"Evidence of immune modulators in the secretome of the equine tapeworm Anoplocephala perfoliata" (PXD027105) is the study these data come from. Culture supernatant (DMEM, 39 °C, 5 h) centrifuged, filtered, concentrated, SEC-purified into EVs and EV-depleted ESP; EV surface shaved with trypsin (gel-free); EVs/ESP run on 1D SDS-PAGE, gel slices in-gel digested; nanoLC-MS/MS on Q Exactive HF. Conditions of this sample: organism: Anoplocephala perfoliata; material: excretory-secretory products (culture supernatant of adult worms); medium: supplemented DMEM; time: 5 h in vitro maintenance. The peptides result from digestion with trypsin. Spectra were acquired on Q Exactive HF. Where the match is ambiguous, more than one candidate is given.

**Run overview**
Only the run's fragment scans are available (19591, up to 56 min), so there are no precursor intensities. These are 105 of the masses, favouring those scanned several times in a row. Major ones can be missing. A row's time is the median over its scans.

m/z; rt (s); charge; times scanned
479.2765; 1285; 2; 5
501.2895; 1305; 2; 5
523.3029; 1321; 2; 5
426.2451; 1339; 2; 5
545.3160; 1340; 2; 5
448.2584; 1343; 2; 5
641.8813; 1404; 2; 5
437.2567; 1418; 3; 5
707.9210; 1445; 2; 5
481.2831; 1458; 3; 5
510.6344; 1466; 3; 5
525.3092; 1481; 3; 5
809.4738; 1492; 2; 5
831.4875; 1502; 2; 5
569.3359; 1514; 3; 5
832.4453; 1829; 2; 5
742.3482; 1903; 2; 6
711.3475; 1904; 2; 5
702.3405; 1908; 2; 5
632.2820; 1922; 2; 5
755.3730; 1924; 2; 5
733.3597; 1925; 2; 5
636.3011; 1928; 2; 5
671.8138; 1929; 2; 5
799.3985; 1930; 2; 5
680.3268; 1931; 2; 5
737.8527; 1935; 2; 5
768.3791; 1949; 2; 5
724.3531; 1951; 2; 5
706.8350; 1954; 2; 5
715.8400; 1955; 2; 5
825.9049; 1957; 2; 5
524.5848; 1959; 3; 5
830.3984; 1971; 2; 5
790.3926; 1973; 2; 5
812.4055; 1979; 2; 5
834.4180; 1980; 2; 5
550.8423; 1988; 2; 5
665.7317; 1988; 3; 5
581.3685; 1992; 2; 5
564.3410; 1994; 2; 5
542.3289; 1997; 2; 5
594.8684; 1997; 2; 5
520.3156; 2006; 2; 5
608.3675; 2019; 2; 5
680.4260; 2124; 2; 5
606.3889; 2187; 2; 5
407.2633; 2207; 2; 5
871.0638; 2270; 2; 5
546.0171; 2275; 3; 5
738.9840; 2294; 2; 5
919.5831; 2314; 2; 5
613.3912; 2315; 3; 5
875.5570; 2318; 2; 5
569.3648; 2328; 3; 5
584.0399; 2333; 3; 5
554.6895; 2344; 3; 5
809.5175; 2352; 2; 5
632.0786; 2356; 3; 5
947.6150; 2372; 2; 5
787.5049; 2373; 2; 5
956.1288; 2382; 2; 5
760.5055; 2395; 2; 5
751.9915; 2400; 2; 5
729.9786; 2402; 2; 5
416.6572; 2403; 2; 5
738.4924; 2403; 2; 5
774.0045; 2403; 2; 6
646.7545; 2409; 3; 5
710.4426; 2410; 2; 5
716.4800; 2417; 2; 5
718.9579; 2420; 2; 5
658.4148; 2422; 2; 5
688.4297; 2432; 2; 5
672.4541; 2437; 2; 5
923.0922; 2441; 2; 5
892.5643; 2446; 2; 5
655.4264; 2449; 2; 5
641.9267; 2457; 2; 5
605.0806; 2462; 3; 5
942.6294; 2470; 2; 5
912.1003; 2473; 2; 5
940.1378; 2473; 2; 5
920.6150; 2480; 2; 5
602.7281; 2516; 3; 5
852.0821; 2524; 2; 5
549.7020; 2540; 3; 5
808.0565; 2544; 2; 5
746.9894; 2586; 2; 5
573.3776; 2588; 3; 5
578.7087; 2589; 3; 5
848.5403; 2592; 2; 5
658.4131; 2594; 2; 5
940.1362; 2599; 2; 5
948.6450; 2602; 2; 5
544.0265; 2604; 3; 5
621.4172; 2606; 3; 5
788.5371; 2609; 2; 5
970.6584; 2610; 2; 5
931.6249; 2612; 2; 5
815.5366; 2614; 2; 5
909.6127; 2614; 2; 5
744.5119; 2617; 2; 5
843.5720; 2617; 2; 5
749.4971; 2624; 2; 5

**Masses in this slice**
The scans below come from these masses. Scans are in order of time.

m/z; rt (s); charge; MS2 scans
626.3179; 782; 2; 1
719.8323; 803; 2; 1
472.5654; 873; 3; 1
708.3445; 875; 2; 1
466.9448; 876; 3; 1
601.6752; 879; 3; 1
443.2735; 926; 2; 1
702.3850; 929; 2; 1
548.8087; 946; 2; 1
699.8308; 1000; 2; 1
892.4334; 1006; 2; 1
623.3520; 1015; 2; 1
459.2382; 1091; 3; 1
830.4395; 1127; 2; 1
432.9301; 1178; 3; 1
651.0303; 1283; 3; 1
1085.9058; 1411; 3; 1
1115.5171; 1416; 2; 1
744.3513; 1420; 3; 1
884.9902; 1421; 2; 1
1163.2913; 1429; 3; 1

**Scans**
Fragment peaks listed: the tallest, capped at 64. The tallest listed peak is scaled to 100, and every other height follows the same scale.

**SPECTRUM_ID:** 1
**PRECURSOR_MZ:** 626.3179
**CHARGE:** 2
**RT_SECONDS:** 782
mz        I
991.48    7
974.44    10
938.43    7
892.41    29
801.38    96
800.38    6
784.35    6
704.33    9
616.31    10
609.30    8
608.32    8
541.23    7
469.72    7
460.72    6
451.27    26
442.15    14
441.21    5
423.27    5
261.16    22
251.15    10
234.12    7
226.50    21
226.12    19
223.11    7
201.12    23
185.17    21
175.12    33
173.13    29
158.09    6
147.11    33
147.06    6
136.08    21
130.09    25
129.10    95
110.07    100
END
Peak assignments:
- 147.11: y1
- 261.16: y2
- 801.38: y7
- 938.43: y8
- 469.72: y8++
- 201.12: b2
- 451.27: b4
- 892.41: b8
- 991.48: b9
- 129.10: y1-H2O
- 130.09: y1-NH3
- 784.35: y7-NH3
- 460.72: y8-H2O++
- 173.13: a2
- 423.27: a4
- 251.15: internal IH
- 442.15: internal PNDD
- 541.23: internal PNDDV
- 110.07: imm(H)
Ranking:
#1 SIIHPNDDVNK | 95%

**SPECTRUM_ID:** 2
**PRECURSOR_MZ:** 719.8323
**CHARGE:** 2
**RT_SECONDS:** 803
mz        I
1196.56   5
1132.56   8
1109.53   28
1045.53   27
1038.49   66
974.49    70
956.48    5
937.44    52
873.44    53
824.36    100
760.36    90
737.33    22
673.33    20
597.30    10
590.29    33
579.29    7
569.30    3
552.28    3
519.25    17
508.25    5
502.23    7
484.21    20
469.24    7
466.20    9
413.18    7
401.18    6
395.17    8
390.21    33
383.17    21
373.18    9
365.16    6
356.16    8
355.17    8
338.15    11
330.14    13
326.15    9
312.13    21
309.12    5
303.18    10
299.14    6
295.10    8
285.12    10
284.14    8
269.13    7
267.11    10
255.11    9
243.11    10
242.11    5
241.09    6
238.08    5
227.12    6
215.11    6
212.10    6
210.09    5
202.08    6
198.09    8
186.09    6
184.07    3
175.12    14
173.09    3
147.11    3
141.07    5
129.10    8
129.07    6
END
Peak assignments:
- 175.12: y1
- 303.18: y3
- 390.21: y4
- 519.25: y5
- 590.29: y6
- 737.33: y7
- 824.36: y8
- 937.44: y9
- 1038.49: y10
- 1109.53: y11
- 1196.56: y12
- 129.07: b2
- 186.09: b3
- 243.11: b4
- 330.14: b5
- 401.18: b6
- 502.23: b7
- 373.18: y4-NH3
- 673.33: y7-CH4SO
- 760.36: y8-CH4SO
- 873.44: y9-CH4SO
- 974.49: y10-CH4SO
- 1045.53: y11-CH4SO
- 1132.56: y12-CH4SO
- 312.13: b5-H2O
- 383.17: b6-H2O
- 484.21: b7-H2O
- 597.30: b8-H2O
- 215.11: a4
- 173.09: internal AT
- 184.07: internal GGS-H2O
- 202.08: internal GGS
Ranking:
#1 AGGGSATLSM[Oxidation]AESGAR | 99%

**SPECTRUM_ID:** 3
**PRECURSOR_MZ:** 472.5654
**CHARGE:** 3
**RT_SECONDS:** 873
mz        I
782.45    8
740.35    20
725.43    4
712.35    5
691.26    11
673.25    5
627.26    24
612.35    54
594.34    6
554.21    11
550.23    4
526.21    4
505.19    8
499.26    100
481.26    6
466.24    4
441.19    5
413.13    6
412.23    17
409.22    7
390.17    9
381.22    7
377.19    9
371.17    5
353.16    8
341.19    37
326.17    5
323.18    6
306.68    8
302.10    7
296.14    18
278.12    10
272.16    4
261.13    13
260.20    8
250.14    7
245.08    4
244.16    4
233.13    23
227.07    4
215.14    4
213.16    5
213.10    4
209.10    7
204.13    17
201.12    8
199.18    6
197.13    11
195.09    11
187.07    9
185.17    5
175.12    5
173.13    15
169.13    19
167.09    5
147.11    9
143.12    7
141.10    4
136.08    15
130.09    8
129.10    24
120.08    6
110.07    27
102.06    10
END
Peak assignments:
- 147.11: y1
- 204.13: y2
- 341.19: y3
- 412.23: y4
- 499.26: y5
- 250.14: y5++
- 612.35: y6
- 306.68: y6++
- 725.43: y7
- 782.45: y8
- 261.13: b2
- 390.17: b3
- 505.19: b4
- 691.26: b6
- 129.10: y1-H2O
- 130.09: y1-NH3
- 323.18: y3-H2O
- 481.26: y5-H2O
- 594.34: y6-H2O
- 197.13: b2-CH4SO
- 326.17: b3-CH4SO
- 627.26: b6-CH4SO
- 673.25: b6-H2O
- 740.35: b7-CH4SO
- 233.13: a2
- 167.09: internal HG-CO
- 173.13: internal IS-CO
- 187.07: internal EG
- 195.09: internal HG
- 201.12: internal IS
- 209.10: internal AH
- 227.07: internal ED-H2O
- 245.08: internal ED
- 272.16: internal ISA
- 278.12: internal SAH-H2O
- 296.14: internal SAH
- 302.10: internal DEG
- 353.16: internal SAHG
- 409.22: internal ISAH
- 102.06: imm(E)
- 110.07: imm(H)
Ranking:
#1 M[Oxidation]LEDEGLISAHGK | 99%

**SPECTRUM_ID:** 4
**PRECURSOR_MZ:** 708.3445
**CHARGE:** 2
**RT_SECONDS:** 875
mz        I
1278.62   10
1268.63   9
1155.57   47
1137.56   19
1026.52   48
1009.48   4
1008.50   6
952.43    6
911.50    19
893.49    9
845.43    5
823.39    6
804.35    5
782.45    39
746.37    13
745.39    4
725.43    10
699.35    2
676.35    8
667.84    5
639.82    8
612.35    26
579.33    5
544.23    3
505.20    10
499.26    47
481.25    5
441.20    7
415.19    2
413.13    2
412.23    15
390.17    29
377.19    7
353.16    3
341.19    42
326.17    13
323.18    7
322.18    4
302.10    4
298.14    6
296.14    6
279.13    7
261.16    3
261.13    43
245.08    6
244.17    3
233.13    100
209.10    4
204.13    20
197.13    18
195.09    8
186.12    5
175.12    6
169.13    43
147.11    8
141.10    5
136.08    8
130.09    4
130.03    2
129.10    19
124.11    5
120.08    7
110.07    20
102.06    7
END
The same neutral mass as scan 3, in a different charge state and at about the same time. Recurring here: scan 3's y1, y2, y3, y4, y5, y6, y7 and y8.
Peak assignments:
- 147.11: y1
- 204.13: y2
- 341.19: y3
- 412.23: y4
- 499.26: y5
- 612.35: y6
- 725.43: y7
- 782.45: y8
- 911.50: y9
- 1026.52: y10
- 1155.57: y11
- 261.13: b2
- 390.17: b3
- 505.20: b4
- 804.35: b7
- 129.10: y1-H2O
- 130.09: y1-NH3
- 186.12: y2-H2O
- 323.18: y3-H2O
- 481.25: y5-H2O
- 893.49: y9-H2O
- 1137.56: y11-H2O
- 197.13: b2-CH4SO
- 326.17: b3-CH4SO
- 441.20: b4-CH4SO
- 233.13: a2
- 676.35: precursor-CH4SO++
- 195.09: internal HG
- 209.10: internal AH
- 245.08: internal ED
- 296.14: internal SAH
- 302.10: internal DEG
- 353.16: internal SAHG
- 415.19: internal DEGL
- 102.06: imm(E)
- 110.07: imm(H)
Ranking:
#1 M[Oxidation]LEDEGLISAHGK | 99%

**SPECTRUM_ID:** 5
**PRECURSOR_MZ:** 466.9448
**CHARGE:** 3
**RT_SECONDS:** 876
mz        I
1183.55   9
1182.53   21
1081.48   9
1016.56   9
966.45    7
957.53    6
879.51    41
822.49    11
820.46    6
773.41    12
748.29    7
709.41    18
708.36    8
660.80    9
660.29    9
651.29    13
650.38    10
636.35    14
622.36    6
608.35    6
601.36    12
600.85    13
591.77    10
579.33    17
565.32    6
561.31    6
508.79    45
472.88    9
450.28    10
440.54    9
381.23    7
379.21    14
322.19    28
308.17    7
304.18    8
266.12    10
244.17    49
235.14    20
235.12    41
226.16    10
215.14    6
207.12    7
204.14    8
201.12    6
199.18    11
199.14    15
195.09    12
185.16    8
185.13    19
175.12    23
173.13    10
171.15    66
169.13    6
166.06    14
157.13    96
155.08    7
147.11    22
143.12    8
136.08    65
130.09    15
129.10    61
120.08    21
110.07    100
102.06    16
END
Peak assignments:
- 147.11: y1
- 244.17: y2
- 381.23: y3
- 622.36: y6
- 709.41: y7
- 822.49: y8
- 879.51: y9
- 1016.56: y10
- 508.79: y10++
- 565.32: y11++
- 600.85: y12++
- 650.38: y13++
- 199.14: b2
- 129.10: y1-H2O
- 130.09: y1-NH3
- 226.16: y2-H2O
- 171.15: a2
- 266.12: internal GAH
- 308.17: internal IHG
- 322.19: internal AIH
- 379.21: internal AIHG
- 110.07: imm(H)
Ranking:
#1 VVAIHGISIGAHPK | 99%

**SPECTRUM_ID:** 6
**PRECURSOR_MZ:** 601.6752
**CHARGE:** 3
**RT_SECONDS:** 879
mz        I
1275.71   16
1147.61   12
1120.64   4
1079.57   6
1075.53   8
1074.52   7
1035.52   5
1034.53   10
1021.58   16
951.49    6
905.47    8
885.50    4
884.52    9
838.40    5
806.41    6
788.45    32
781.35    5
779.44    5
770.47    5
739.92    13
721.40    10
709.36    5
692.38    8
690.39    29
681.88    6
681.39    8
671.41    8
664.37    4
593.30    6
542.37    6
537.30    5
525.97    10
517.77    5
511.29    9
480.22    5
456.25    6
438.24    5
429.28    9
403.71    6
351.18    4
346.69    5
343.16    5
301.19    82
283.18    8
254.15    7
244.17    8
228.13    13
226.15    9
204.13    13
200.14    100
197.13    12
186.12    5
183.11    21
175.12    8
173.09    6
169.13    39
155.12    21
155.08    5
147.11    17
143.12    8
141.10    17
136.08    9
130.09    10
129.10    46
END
Peak assignments:
- 147.11: y1
- 204.13: y2
- 301.19: y3
- 429.28: y4
- 542.37: y5
- 671.41: y6
- 884.52: y8
- 1021.58: y9
- 511.29: y9++
- 690.39: y13++
- 739.92: y14++
- 788.45: y15++
- 525.97: y15+++
- 228.13: b2
- 129.10: y1-H2O
- 130.09: y1-NH3
- 186.12: y2-H2O
- 283.18: y3-H2O
- 681.39: y13-H2O++
- 681.88: y13-NH3++
- 779.44: y15-H2O++
- 200.14: a2
- 155.08: internal PG
- 169.13: internal PV-CO
- 197.13: internal PV
- 226.15: internal KP
- 254.15: internal PVG
- 343.16: internal NVE
- 351.18: internal VHN
- 456.25: internal NVEL
- 480.22: internal HNVE
Ranking:
#1 NIPVGTTVHNVELKPGK | 99%

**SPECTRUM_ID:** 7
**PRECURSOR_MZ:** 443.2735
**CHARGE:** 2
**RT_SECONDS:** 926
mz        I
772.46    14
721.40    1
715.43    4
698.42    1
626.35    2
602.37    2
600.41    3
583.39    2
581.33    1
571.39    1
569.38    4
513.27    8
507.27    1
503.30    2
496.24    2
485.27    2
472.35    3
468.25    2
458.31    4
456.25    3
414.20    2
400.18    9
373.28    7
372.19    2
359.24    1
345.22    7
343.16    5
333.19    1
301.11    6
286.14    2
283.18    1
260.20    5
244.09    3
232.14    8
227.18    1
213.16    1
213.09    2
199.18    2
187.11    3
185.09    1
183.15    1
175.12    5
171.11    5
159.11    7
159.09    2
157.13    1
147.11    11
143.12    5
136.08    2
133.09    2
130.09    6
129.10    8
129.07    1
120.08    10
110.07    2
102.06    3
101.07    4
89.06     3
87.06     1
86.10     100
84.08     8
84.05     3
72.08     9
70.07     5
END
Peak assignments:
- 147.11: y1
- 260.20: y2
- 373.28: y3
- 472.35: y4
- 600.41: y5
- 715.43: y6
- 772.46: y7
- 171.11: b2
- 286.14: b3
- 414.20: b4
- 513.27: b5
- 626.35: b6
- 129.10: y1-H2O
- 130.09: y1-NH3
- 583.39: y5-NH3
- 698.42: y6-NH3
- 496.24: b5-NH3
- 143.12: a2
- 485.27: a5
- 199.18: internal LI-CO
- 213.16: internal VL
- 227.18: internal LI
- 244.09: internal DQ
- 301.11: internal GDQ
- 343.16: internal DQV
- 400.18: internal GDQV
- 456.25: internal DQVL
- 72.08: imm(V)
- 84.05: imm(Q-NH3)
- 84.08: imm(K-NH3)
- 86.10: imm(L/I)
- 101.07: imm(Q)
Ranking:
#1 LGDQVLIK | 95%

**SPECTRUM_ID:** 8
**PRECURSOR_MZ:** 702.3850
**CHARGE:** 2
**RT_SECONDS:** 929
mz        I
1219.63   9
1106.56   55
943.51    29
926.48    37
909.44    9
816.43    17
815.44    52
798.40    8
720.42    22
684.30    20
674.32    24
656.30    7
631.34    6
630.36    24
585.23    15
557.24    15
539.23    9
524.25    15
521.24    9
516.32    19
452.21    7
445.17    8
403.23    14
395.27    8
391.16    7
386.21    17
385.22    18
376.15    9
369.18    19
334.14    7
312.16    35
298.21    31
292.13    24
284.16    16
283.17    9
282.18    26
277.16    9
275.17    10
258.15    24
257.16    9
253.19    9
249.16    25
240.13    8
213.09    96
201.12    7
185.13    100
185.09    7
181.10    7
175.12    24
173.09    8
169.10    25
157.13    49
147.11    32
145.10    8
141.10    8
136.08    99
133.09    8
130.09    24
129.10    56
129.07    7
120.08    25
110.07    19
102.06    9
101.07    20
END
Peak assignments:
- 147.11: y1
- 275.17: y2
- 403.23: y3
- 516.32: y4
- 630.36: y5
- 815.44: y7
- 943.51: y8
- 1106.56: y9
- 1219.63: y10
- 185.13: b2
- 298.21: b3
- 129.10: y1-H2O
- 130.09: y1-NH3
- 257.16: y2-H2O
- 258.15: y2-NH3
- 385.22: y3-H2O
- 386.21: y3-NH3
- 798.40: y7-NH3
- 926.48: y8-NH3
- 157.13: a2
- 249.16: internal IY-CO
- 277.16: internal IY
- 292.13: internal YQ
- 101.07: imm(Q)
- 136.08: imm(Y)
Ranking:
#1 IAIYQNANLQQK | 99%

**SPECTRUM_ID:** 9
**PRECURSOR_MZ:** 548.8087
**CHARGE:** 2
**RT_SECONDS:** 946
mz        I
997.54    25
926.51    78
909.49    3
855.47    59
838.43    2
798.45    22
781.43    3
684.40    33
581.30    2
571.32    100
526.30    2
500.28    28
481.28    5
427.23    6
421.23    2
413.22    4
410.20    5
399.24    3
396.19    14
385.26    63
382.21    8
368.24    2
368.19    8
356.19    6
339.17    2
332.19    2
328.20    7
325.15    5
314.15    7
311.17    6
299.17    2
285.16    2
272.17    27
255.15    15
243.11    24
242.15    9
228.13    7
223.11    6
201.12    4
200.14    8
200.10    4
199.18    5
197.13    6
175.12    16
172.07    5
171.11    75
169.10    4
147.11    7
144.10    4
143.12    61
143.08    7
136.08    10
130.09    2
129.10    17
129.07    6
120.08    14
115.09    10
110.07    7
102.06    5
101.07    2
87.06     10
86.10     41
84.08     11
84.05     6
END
Peak assignments:
- 175.12: y1
- 272.17: y2
- 385.26: y3
- 500.28: y4
- 571.32: y5
- 684.40: y6
- 798.45: y7
- 855.47: y8
- 926.51: y9
- 997.54: y10
- 171.11: b2
- 242.15: b3
- 299.17: b4
- 413.22: b5
- 526.30: b6
- 255.15: y2-NH3
- 781.43: y7-NH3
- 396.19: b5-NH3
- 143.12: a2
- 101.07: internal AG-CO
- 115.09: internal AA-CO
- 129.07: internal AG
- 143.08: internal AA
- 172.07: internal GN
- 200.10: internal AAG
- 200.14: internal NI-CO
- 228.13: internal NI
- 243.11: internal AGN
- 285.16: internal GNI
- 314.15: internal AAGN
- 356.19: internal AGNI
- 86.10: imm(L/I)
- 87.06: imm(N)
Ranking:
#1 VAAGNIADLPR | 99%

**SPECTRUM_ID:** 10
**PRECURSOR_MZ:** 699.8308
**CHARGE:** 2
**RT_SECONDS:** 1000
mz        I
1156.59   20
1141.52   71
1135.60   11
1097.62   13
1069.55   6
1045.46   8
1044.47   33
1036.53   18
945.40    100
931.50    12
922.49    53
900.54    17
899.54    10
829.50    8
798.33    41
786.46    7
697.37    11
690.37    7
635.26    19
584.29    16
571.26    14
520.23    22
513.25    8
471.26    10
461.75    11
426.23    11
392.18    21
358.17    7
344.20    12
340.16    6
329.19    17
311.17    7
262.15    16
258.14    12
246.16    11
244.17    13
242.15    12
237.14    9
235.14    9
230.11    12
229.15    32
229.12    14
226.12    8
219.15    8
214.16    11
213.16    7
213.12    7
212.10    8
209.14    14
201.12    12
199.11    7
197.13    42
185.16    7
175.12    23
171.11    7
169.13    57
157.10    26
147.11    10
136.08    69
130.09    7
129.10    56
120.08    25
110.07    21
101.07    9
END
Peak assignments:
- 175.12: y1
- 262.15: y2
- 520.23: y4
- 635.26: y5
- 798.33: y6
- 945.40: y7
- 1044.47: y8
- 1141.52: y9
- 571.26: y9++
- 157.10: b2
- 258.14: b3
- 129.10: a2
- 169.13: internal PV-CO
- 171.11: internal TP-CO
- 197.13: internal PV
- 199.11: internal TP
- 201.12: internal VT
- 344.20: internal PVF
- 120.08: imm(F)
- 136.08: imm(Y)
Ranking:
#1 GVTPVFYDEESR | 99%

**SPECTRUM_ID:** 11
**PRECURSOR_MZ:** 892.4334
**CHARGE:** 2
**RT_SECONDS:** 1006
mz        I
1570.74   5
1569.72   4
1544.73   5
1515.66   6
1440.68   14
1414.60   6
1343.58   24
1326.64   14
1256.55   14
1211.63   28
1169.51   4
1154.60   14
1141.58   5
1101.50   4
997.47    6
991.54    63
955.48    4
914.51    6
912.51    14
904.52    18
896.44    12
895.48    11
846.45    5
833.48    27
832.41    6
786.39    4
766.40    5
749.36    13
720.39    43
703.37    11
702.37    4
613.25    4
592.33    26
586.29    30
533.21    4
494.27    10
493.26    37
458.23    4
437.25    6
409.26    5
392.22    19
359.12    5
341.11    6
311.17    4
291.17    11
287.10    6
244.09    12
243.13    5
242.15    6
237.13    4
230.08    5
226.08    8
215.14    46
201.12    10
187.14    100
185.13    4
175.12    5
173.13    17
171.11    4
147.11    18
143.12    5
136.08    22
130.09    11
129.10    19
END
Peak assignments:
- 147.11: y1
- 291.17: y3
- 392.22: y4
- 493.26: y5
- 592.33: y6
- 720.39: y7
- 833.48: y8
- 904.52: y9
- 991.54: y10
- 1154.60: y11
- 1211.63: y12
- 1326.64: y13
- 1440.68: y14
- 1569.72: y15
- 215.14: b2
- 458.23: b4
- 129.10: y1-H2O
- 130.09: y1-NH3
- 702.37: y7-H2O
- 703.37: y7-NH3
- 613.25: b6-NH3
- 187.14: a2
- 173.13: internal VT-CO
- 185.13: internal AI
- 201.12: internal VT
- 226.08: internal EN-H2O
- 230.08: internal ND
- 242.15: internal IQ
- 243.13: internal LE
- 244.09: internal EN
- 287.10: internal NDG
- 341.11: internal END-H2O
- 359.12: internal END
- 136.08: imm(Y)
Ranking:
#1 TLENDGYSAIQVTTGSK | 90%

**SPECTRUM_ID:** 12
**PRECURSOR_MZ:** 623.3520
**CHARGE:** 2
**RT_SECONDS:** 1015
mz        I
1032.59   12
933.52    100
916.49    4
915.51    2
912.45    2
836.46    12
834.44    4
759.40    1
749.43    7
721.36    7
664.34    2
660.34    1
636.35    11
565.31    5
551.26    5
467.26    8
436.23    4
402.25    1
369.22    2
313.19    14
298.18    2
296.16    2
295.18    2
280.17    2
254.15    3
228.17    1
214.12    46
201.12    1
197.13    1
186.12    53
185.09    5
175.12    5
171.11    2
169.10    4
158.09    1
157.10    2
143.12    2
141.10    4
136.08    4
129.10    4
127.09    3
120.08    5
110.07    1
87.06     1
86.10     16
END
Peak assignments:
- 175.12: y1
- 402.25: y3
- 565.31: y4
- 636.35: y5
- 749.43: y6
- 836.46: y7
- 933.52: y8
- 467.26: y8++
- 1032.59: y9
- 214.12: b2
- 313.19: b3
- 158.09: y1-NH3
- 915.51: y8-H2O
- 916.49: y8-NH3
- 295.18: b3-H2O
- 296.16: b3-NH3
- 87.06: a1
- 186.12: a2
- 157.10: internal PS-CO
- 185.09: internal PS
- 197.13: internal VP
- 201.12: internal SI
- 280.17: internal PSI-H2O
- 298.18: internal PSI
- 369.22: internal PSIA
- 86.10: imm(L/I)
- 136.08: imm(Y)
Ranking:
#1 NVVPSIAYQVR | 99%

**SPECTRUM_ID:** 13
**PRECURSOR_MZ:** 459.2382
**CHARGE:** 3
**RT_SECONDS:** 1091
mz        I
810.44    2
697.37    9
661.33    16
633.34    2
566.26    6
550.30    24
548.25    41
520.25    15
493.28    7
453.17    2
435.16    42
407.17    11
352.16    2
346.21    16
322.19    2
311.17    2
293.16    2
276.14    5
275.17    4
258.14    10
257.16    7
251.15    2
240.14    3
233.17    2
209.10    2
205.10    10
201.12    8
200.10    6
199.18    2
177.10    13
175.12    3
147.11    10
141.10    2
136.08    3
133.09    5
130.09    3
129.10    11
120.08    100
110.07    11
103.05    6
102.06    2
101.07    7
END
Peak assignments:
- 147.11: y1
- 275.17: y2
- 346.21: y3
- 493.28: y4
- 550.30: y5
- 697.37: y6
- 453.17: b4
- 566.26: b5
- 129.10: y1-H2O
- 130.09: y1-NH3
- 257.16: y2-H2O
- 258.14: y2-NH3
- 435.16: b4-H2O
- 548.25: b5-H2O
- 661.33: b6-H2O
- 102.06: a1
- 177.10: internal FG-CO
- 200.10: internal AQ
- 205.10: internal FG
- 209.10: internal AH
- 251.15: internal HL
- 276.14: internal GFA
- 322.19: internal AHL
- 352.16: internal FGF
- 101.07: imm(Q)
- 110.07: imm(H)
- 120.08: imm(F)
Ranking:
#1 EDAHLLFGFAQK | 99%

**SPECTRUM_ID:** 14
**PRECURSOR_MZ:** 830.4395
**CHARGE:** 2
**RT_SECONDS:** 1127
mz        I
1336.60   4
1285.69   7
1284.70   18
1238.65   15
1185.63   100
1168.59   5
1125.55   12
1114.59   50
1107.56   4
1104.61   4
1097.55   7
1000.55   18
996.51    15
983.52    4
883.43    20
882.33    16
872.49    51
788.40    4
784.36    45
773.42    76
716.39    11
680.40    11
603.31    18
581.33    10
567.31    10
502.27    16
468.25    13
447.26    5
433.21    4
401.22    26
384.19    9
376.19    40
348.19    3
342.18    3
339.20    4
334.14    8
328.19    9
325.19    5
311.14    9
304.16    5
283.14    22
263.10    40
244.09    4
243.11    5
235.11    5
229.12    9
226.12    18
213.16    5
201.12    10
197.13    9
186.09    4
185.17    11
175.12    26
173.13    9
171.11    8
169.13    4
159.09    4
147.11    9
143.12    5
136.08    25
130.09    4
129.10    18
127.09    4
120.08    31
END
Peak assignments:
- 175.12: y1
- 304.16: y2
- 401.22: y3
- 502.27: y4
- 603.31: y5
- 716.39: y6
- 773.42: y7
- 872.49: y8
- 1000.55: y9
- 1114.59: y10
- 1185.63: y11
- 1284.70: y12
- 263.10: b2
- 376.19: b3
- 788.40: b7
- 384.19: y3-NH3
- 983.52: y9-NH3
- 1097.55: y10-NH3
- 1168.59: y11-NH3
- 235.11: a2
- 348.19: a3
- 143.12: internal VA-CO
- 171.11: internal VA
- 185.17: internal LV-CO
- 186.09: internal AN
- 201.12: internal DL-CO
- 213.16: internal LV
- 229.12: internal DL
- 243.11: internal NQ
- 328.19: internal DLV
- 342.18: internal NQV
- 120.08: imm(F)
Ranking:
#1 FDLVANQVGLTTPER | 70%
#2 FDIVANQVGLTTPER | 25%

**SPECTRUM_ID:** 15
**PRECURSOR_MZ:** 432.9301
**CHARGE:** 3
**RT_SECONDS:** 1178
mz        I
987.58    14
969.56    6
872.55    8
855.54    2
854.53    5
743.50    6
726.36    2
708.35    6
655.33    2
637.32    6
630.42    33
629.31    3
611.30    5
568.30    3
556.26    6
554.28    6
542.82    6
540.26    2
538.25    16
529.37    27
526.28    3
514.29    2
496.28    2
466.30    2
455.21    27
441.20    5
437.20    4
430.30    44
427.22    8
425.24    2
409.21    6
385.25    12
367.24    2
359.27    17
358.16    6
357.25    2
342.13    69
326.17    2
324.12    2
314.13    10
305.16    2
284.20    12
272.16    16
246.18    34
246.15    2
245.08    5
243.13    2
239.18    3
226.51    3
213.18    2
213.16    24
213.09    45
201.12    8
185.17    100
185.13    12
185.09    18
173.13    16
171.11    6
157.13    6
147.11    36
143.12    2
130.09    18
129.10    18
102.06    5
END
Peak assignments:
- 147.11: y1
- 246.18: y2
- 359.27: y3
- 430.30: y4
- 529.37: y5
- 630.42: y6
- 743.50: y7
- 872.55: y8
- 987.58: y9
- 542.82: y10++
- 213.16: b2
- 425.24: b4
- 554.28: b5
- 129.10: y1-H2O
- 130.09: y1-NH3
- 854.53: y8-H2O
- 969.56: y9-H2O
- 185.17: a2
- 526.28: a5
- 143.12: internal VA-CO
- 157.13: internal AL-CO
- 171.11: internal VA
- 173.13: internal TV-CO
- 185.09: internal PD-CO
- 185.13: internal AL
- 201.12: internal TV
- 213.09: internal PD
- 243.13: internal EL
- 245.08: internal DE
- 272.16: internal TVA
- 284.20: internal VAL
- 324.12: internal PDE-H2O
- 342.13: internal PDE
- 358.16: internal DEL
- 385.25: internal LTVA
- 441.20: internal VPDE
- 455.21: internal PDEL
- 556.26: internal PDELT
- 655.33: internal PDELTV
- 102.06: imm(E)
Ranking:
#1 LVPDELTVALVK | 99%

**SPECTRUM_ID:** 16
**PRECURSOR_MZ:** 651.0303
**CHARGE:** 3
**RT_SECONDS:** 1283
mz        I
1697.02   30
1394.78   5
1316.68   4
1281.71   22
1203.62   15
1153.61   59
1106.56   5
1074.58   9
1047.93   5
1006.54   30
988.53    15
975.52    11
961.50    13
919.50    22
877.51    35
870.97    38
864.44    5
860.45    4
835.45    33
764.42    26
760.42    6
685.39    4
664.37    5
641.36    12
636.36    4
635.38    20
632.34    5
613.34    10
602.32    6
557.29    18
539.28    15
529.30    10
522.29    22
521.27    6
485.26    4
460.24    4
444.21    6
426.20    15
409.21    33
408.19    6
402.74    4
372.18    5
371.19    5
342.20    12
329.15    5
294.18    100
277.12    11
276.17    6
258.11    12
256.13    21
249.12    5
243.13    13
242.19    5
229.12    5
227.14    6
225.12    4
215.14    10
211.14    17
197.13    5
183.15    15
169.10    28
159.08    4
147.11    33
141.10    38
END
Peak assignments:
- 147.11: y1
- 294.18: y2
- 409.21: y3
- 522.29: y4
- 635.38: y5
- 764.42: y6
- 877.51: y7
- 1006.54: y8
- 1153.61: y9
- 1281.71: y10
- 641.36: y10++
- 1394.78: y11
- 835.45: y14++
- 870.97: y15++
- 919.50: y16++
- 613.34: y16+++
- 211.14: b2
- 557.29: b6
- 1074.58: b10
- 276.17: y2-H2O
- 988.53: y8-H2O
- 539.28: b6-H2O
- 183.15: a2
- 529.30: a6
- 141.10: internal PA-CO
- 159.08: internal AS
- 169.10: internal PA
- 197.13: internal TL-H2O
- 215.14: internal TL
- 225.12: internal EI-H2O
- 229.12: internal LD
- 242.19: internal LK
- 243.13: internal EI
- 249.12: internal FE-CO
- 256.13: internal PAS
- 277.12: internal FE
- 342.20: internal LLD
- 444.21: internal PASST
- 485.26: internal EIEL
Ranking:
#1 IPASSTLKFEIELLDFK | 99%

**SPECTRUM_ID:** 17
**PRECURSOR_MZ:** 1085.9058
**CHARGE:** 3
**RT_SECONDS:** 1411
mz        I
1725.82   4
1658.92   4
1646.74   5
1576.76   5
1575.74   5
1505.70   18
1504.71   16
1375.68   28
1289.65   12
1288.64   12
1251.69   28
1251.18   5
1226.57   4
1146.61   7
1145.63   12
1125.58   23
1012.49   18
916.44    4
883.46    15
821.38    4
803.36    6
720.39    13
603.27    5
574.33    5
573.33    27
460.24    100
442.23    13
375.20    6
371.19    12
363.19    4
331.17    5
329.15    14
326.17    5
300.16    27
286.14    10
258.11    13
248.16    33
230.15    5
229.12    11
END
Peak assignments: no assignments
Ranking: none found

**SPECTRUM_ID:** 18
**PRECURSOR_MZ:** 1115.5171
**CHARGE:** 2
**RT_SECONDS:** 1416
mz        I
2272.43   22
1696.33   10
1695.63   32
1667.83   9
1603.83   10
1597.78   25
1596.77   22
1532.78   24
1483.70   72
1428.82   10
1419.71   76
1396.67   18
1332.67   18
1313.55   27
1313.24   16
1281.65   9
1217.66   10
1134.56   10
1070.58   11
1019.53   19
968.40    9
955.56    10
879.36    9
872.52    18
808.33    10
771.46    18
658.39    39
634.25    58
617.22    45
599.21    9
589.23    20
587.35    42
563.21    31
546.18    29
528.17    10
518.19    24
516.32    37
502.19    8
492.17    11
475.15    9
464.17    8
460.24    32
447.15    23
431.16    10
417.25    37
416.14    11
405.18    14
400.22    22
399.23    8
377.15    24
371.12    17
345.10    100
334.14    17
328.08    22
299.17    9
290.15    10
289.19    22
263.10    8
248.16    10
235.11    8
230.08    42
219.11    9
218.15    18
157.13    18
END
Peak assignments:
- 218.15: y2
- 289.19: y3
- 417.25: y4
- 516.32: y5
- 587.35: y6
- 658.39: y7
- 771.46: y8
- 872.52: y9
- 1134.56: y11
- 1281.65: y12
- 1396.67: y13
- 1483.70: y14
- 1596.77: y15
- 1667.83: y16
- 230.08: b2
- 345.10: b3
- 492.17: b4
- 563.21: b5
- 634.25: b6
- 399.23: y4-H2O
- 400.22: y4-NH3
- 955.56: y10-CH4SO
- 1070.58: y11-CH4SO
- 1217.66: y12-CH4SO
- 1419.71: y14-CH4SO
- 1603.83: y16-CH4SO
- 328.08: b3-NH3
- 475.15: b4-NH3
- 546.18: b5-NH3
- 617.22: b6-NH3
- 219.11: internal FA
- 235.11: internal DF-CO
- 263.10: internal DF
- 290.15: internal FAA
- 299.17: internal AVQ
- 334.14: internal DFA
- 377.15: internal NDF
- 405.18: internal DFAA
- 1597.78: y15 iso1
Ranking:
#1 DNDFAAISDFDM[Oxidation]TLAAVQAAK | 99%

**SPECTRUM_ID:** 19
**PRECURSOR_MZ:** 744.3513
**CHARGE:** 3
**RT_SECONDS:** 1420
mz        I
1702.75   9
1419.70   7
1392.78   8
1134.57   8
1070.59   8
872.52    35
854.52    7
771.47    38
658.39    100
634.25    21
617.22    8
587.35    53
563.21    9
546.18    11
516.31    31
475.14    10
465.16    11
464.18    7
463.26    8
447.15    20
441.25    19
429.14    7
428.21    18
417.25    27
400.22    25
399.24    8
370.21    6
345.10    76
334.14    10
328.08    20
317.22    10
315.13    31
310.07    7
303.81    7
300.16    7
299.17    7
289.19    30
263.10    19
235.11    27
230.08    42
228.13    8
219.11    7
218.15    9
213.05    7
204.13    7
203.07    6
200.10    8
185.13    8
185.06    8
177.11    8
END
Peak assignments:
- 218.15: y2
- 289.19: y3
- 417.25: y4
- 516.31: y5
- 587.35: y6
- 658.39: y7
- 771.47: y8
- 872.52: y9
- 230.08: b2
- 345.10: b3
- 563.21: b5
- 634.25: b6
- 399.24: y4-H2O
- 400.22: y4-NH3
- 1070.59: y11-CH4SO
- 213.05: b2-NH3
- 328.08: b3-NH3
- 475.14: b4-NH3
- 546.18: b5-NH3
- 617.22: b6-NH3
- 185.06: internal SD-H2O
- 185.13: internal AI
- 200.10: internal QA
- 203.07: internal SD
- 219.11: internal FA
- 228.13: internal VQ
- 235.11: internal DF-CO
- 263.10: internal DF
- 299.17: internal AVQ
- 334.14: internal DFA
- 465.16: internal SDFD
Ranking:
#1 DNDFAAISDFDM[Oxidation]TLAAVQAAK as its M+1 isotope | 99%

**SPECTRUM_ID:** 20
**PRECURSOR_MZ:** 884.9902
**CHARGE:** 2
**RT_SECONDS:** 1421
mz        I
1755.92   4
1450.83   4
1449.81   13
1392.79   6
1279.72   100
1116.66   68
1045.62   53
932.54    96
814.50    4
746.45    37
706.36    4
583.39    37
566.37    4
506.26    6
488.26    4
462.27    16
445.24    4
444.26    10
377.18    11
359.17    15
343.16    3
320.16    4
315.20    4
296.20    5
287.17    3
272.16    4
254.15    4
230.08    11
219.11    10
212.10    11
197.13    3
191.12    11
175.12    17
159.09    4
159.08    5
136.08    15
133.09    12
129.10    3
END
Peak assignments:
- 175.12: y1
- 583.39: y5
- 746.45: y6
- 932.54: y7
- 1045.62: y8
- 1116.66: y9
- 1279.72: y10
- 1392.79: y11
- 219.11: b2
- 320.16: b3
- 377.18: b4
- 566.37: y5-NH3
- 359.17: b4-H2O
- 706.36: b7-H2O
- 191.12: a2
- 159.08: internal TG
- 197.13: internal PV
- 254.15: internal TGI-H2O
- 272.16: internal TGI
- 296.20: internal PVV
- 136.08: imm(Y)
- 159.09: imm(W)
Ranking:
#1 FATGIYAIWYPVVLR | 99%

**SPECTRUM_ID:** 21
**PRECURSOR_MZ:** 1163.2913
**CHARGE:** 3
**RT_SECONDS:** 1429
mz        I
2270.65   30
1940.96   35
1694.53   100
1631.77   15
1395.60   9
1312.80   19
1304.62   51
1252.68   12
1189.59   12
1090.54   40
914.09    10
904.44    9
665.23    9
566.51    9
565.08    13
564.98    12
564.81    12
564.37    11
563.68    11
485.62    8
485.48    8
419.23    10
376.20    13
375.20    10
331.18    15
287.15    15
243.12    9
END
Peak assignments:
- 904.44: y8
- 1090.54: y10
- 1189.59: y11
- 1304.62: y12
- 1631.77: y15
- 1940.96: y18
- 1252.68: b12
Ranking:
#1 LAEALQNITLNAPVVPVINNVDVSVETDAEAIR | 60%
#2 something unlisted | 40%

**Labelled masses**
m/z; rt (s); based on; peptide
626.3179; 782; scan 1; SIIHPNDDVNK
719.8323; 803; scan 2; AGGGSATLSM[Oxidation]AESGAR
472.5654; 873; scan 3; M[Oxidation]LEDEGLISAHGK
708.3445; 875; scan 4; M[Oxidation]LEDEGLISAHGK
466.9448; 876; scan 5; VVAIHGISIGAHPK
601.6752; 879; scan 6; NIPVGTTVHNVELKPGK
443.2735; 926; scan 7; LGDQVLIK
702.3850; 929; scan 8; IAIYQNANLQQK
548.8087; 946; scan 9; VAAGNIADLPR
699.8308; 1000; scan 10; GVTPVFYDEESR
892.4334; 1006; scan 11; TLENDGYSAIQVTTGSK
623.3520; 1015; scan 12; NVVPSIAYQVR
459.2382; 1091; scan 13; EDAHLLFGFAQK
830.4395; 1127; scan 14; FDLVANQVGLTTPER (I or L uncertain)
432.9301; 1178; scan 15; LVPDELTVALVK
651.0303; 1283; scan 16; IPASSTLKFEIELLDFK
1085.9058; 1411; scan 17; no label
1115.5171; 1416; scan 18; DNDFAAISDFDM[Oxidation]TLAAVQAAK
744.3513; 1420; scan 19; DNDFAAISDFDM[Oxidation]TLAAVQAAK as its M+1 isotope
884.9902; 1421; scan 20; FATGIYAIWYPVVLR
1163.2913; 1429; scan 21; LAEALQNITLNAPVVPVINNVDVSVETDAEAIR (uncertain)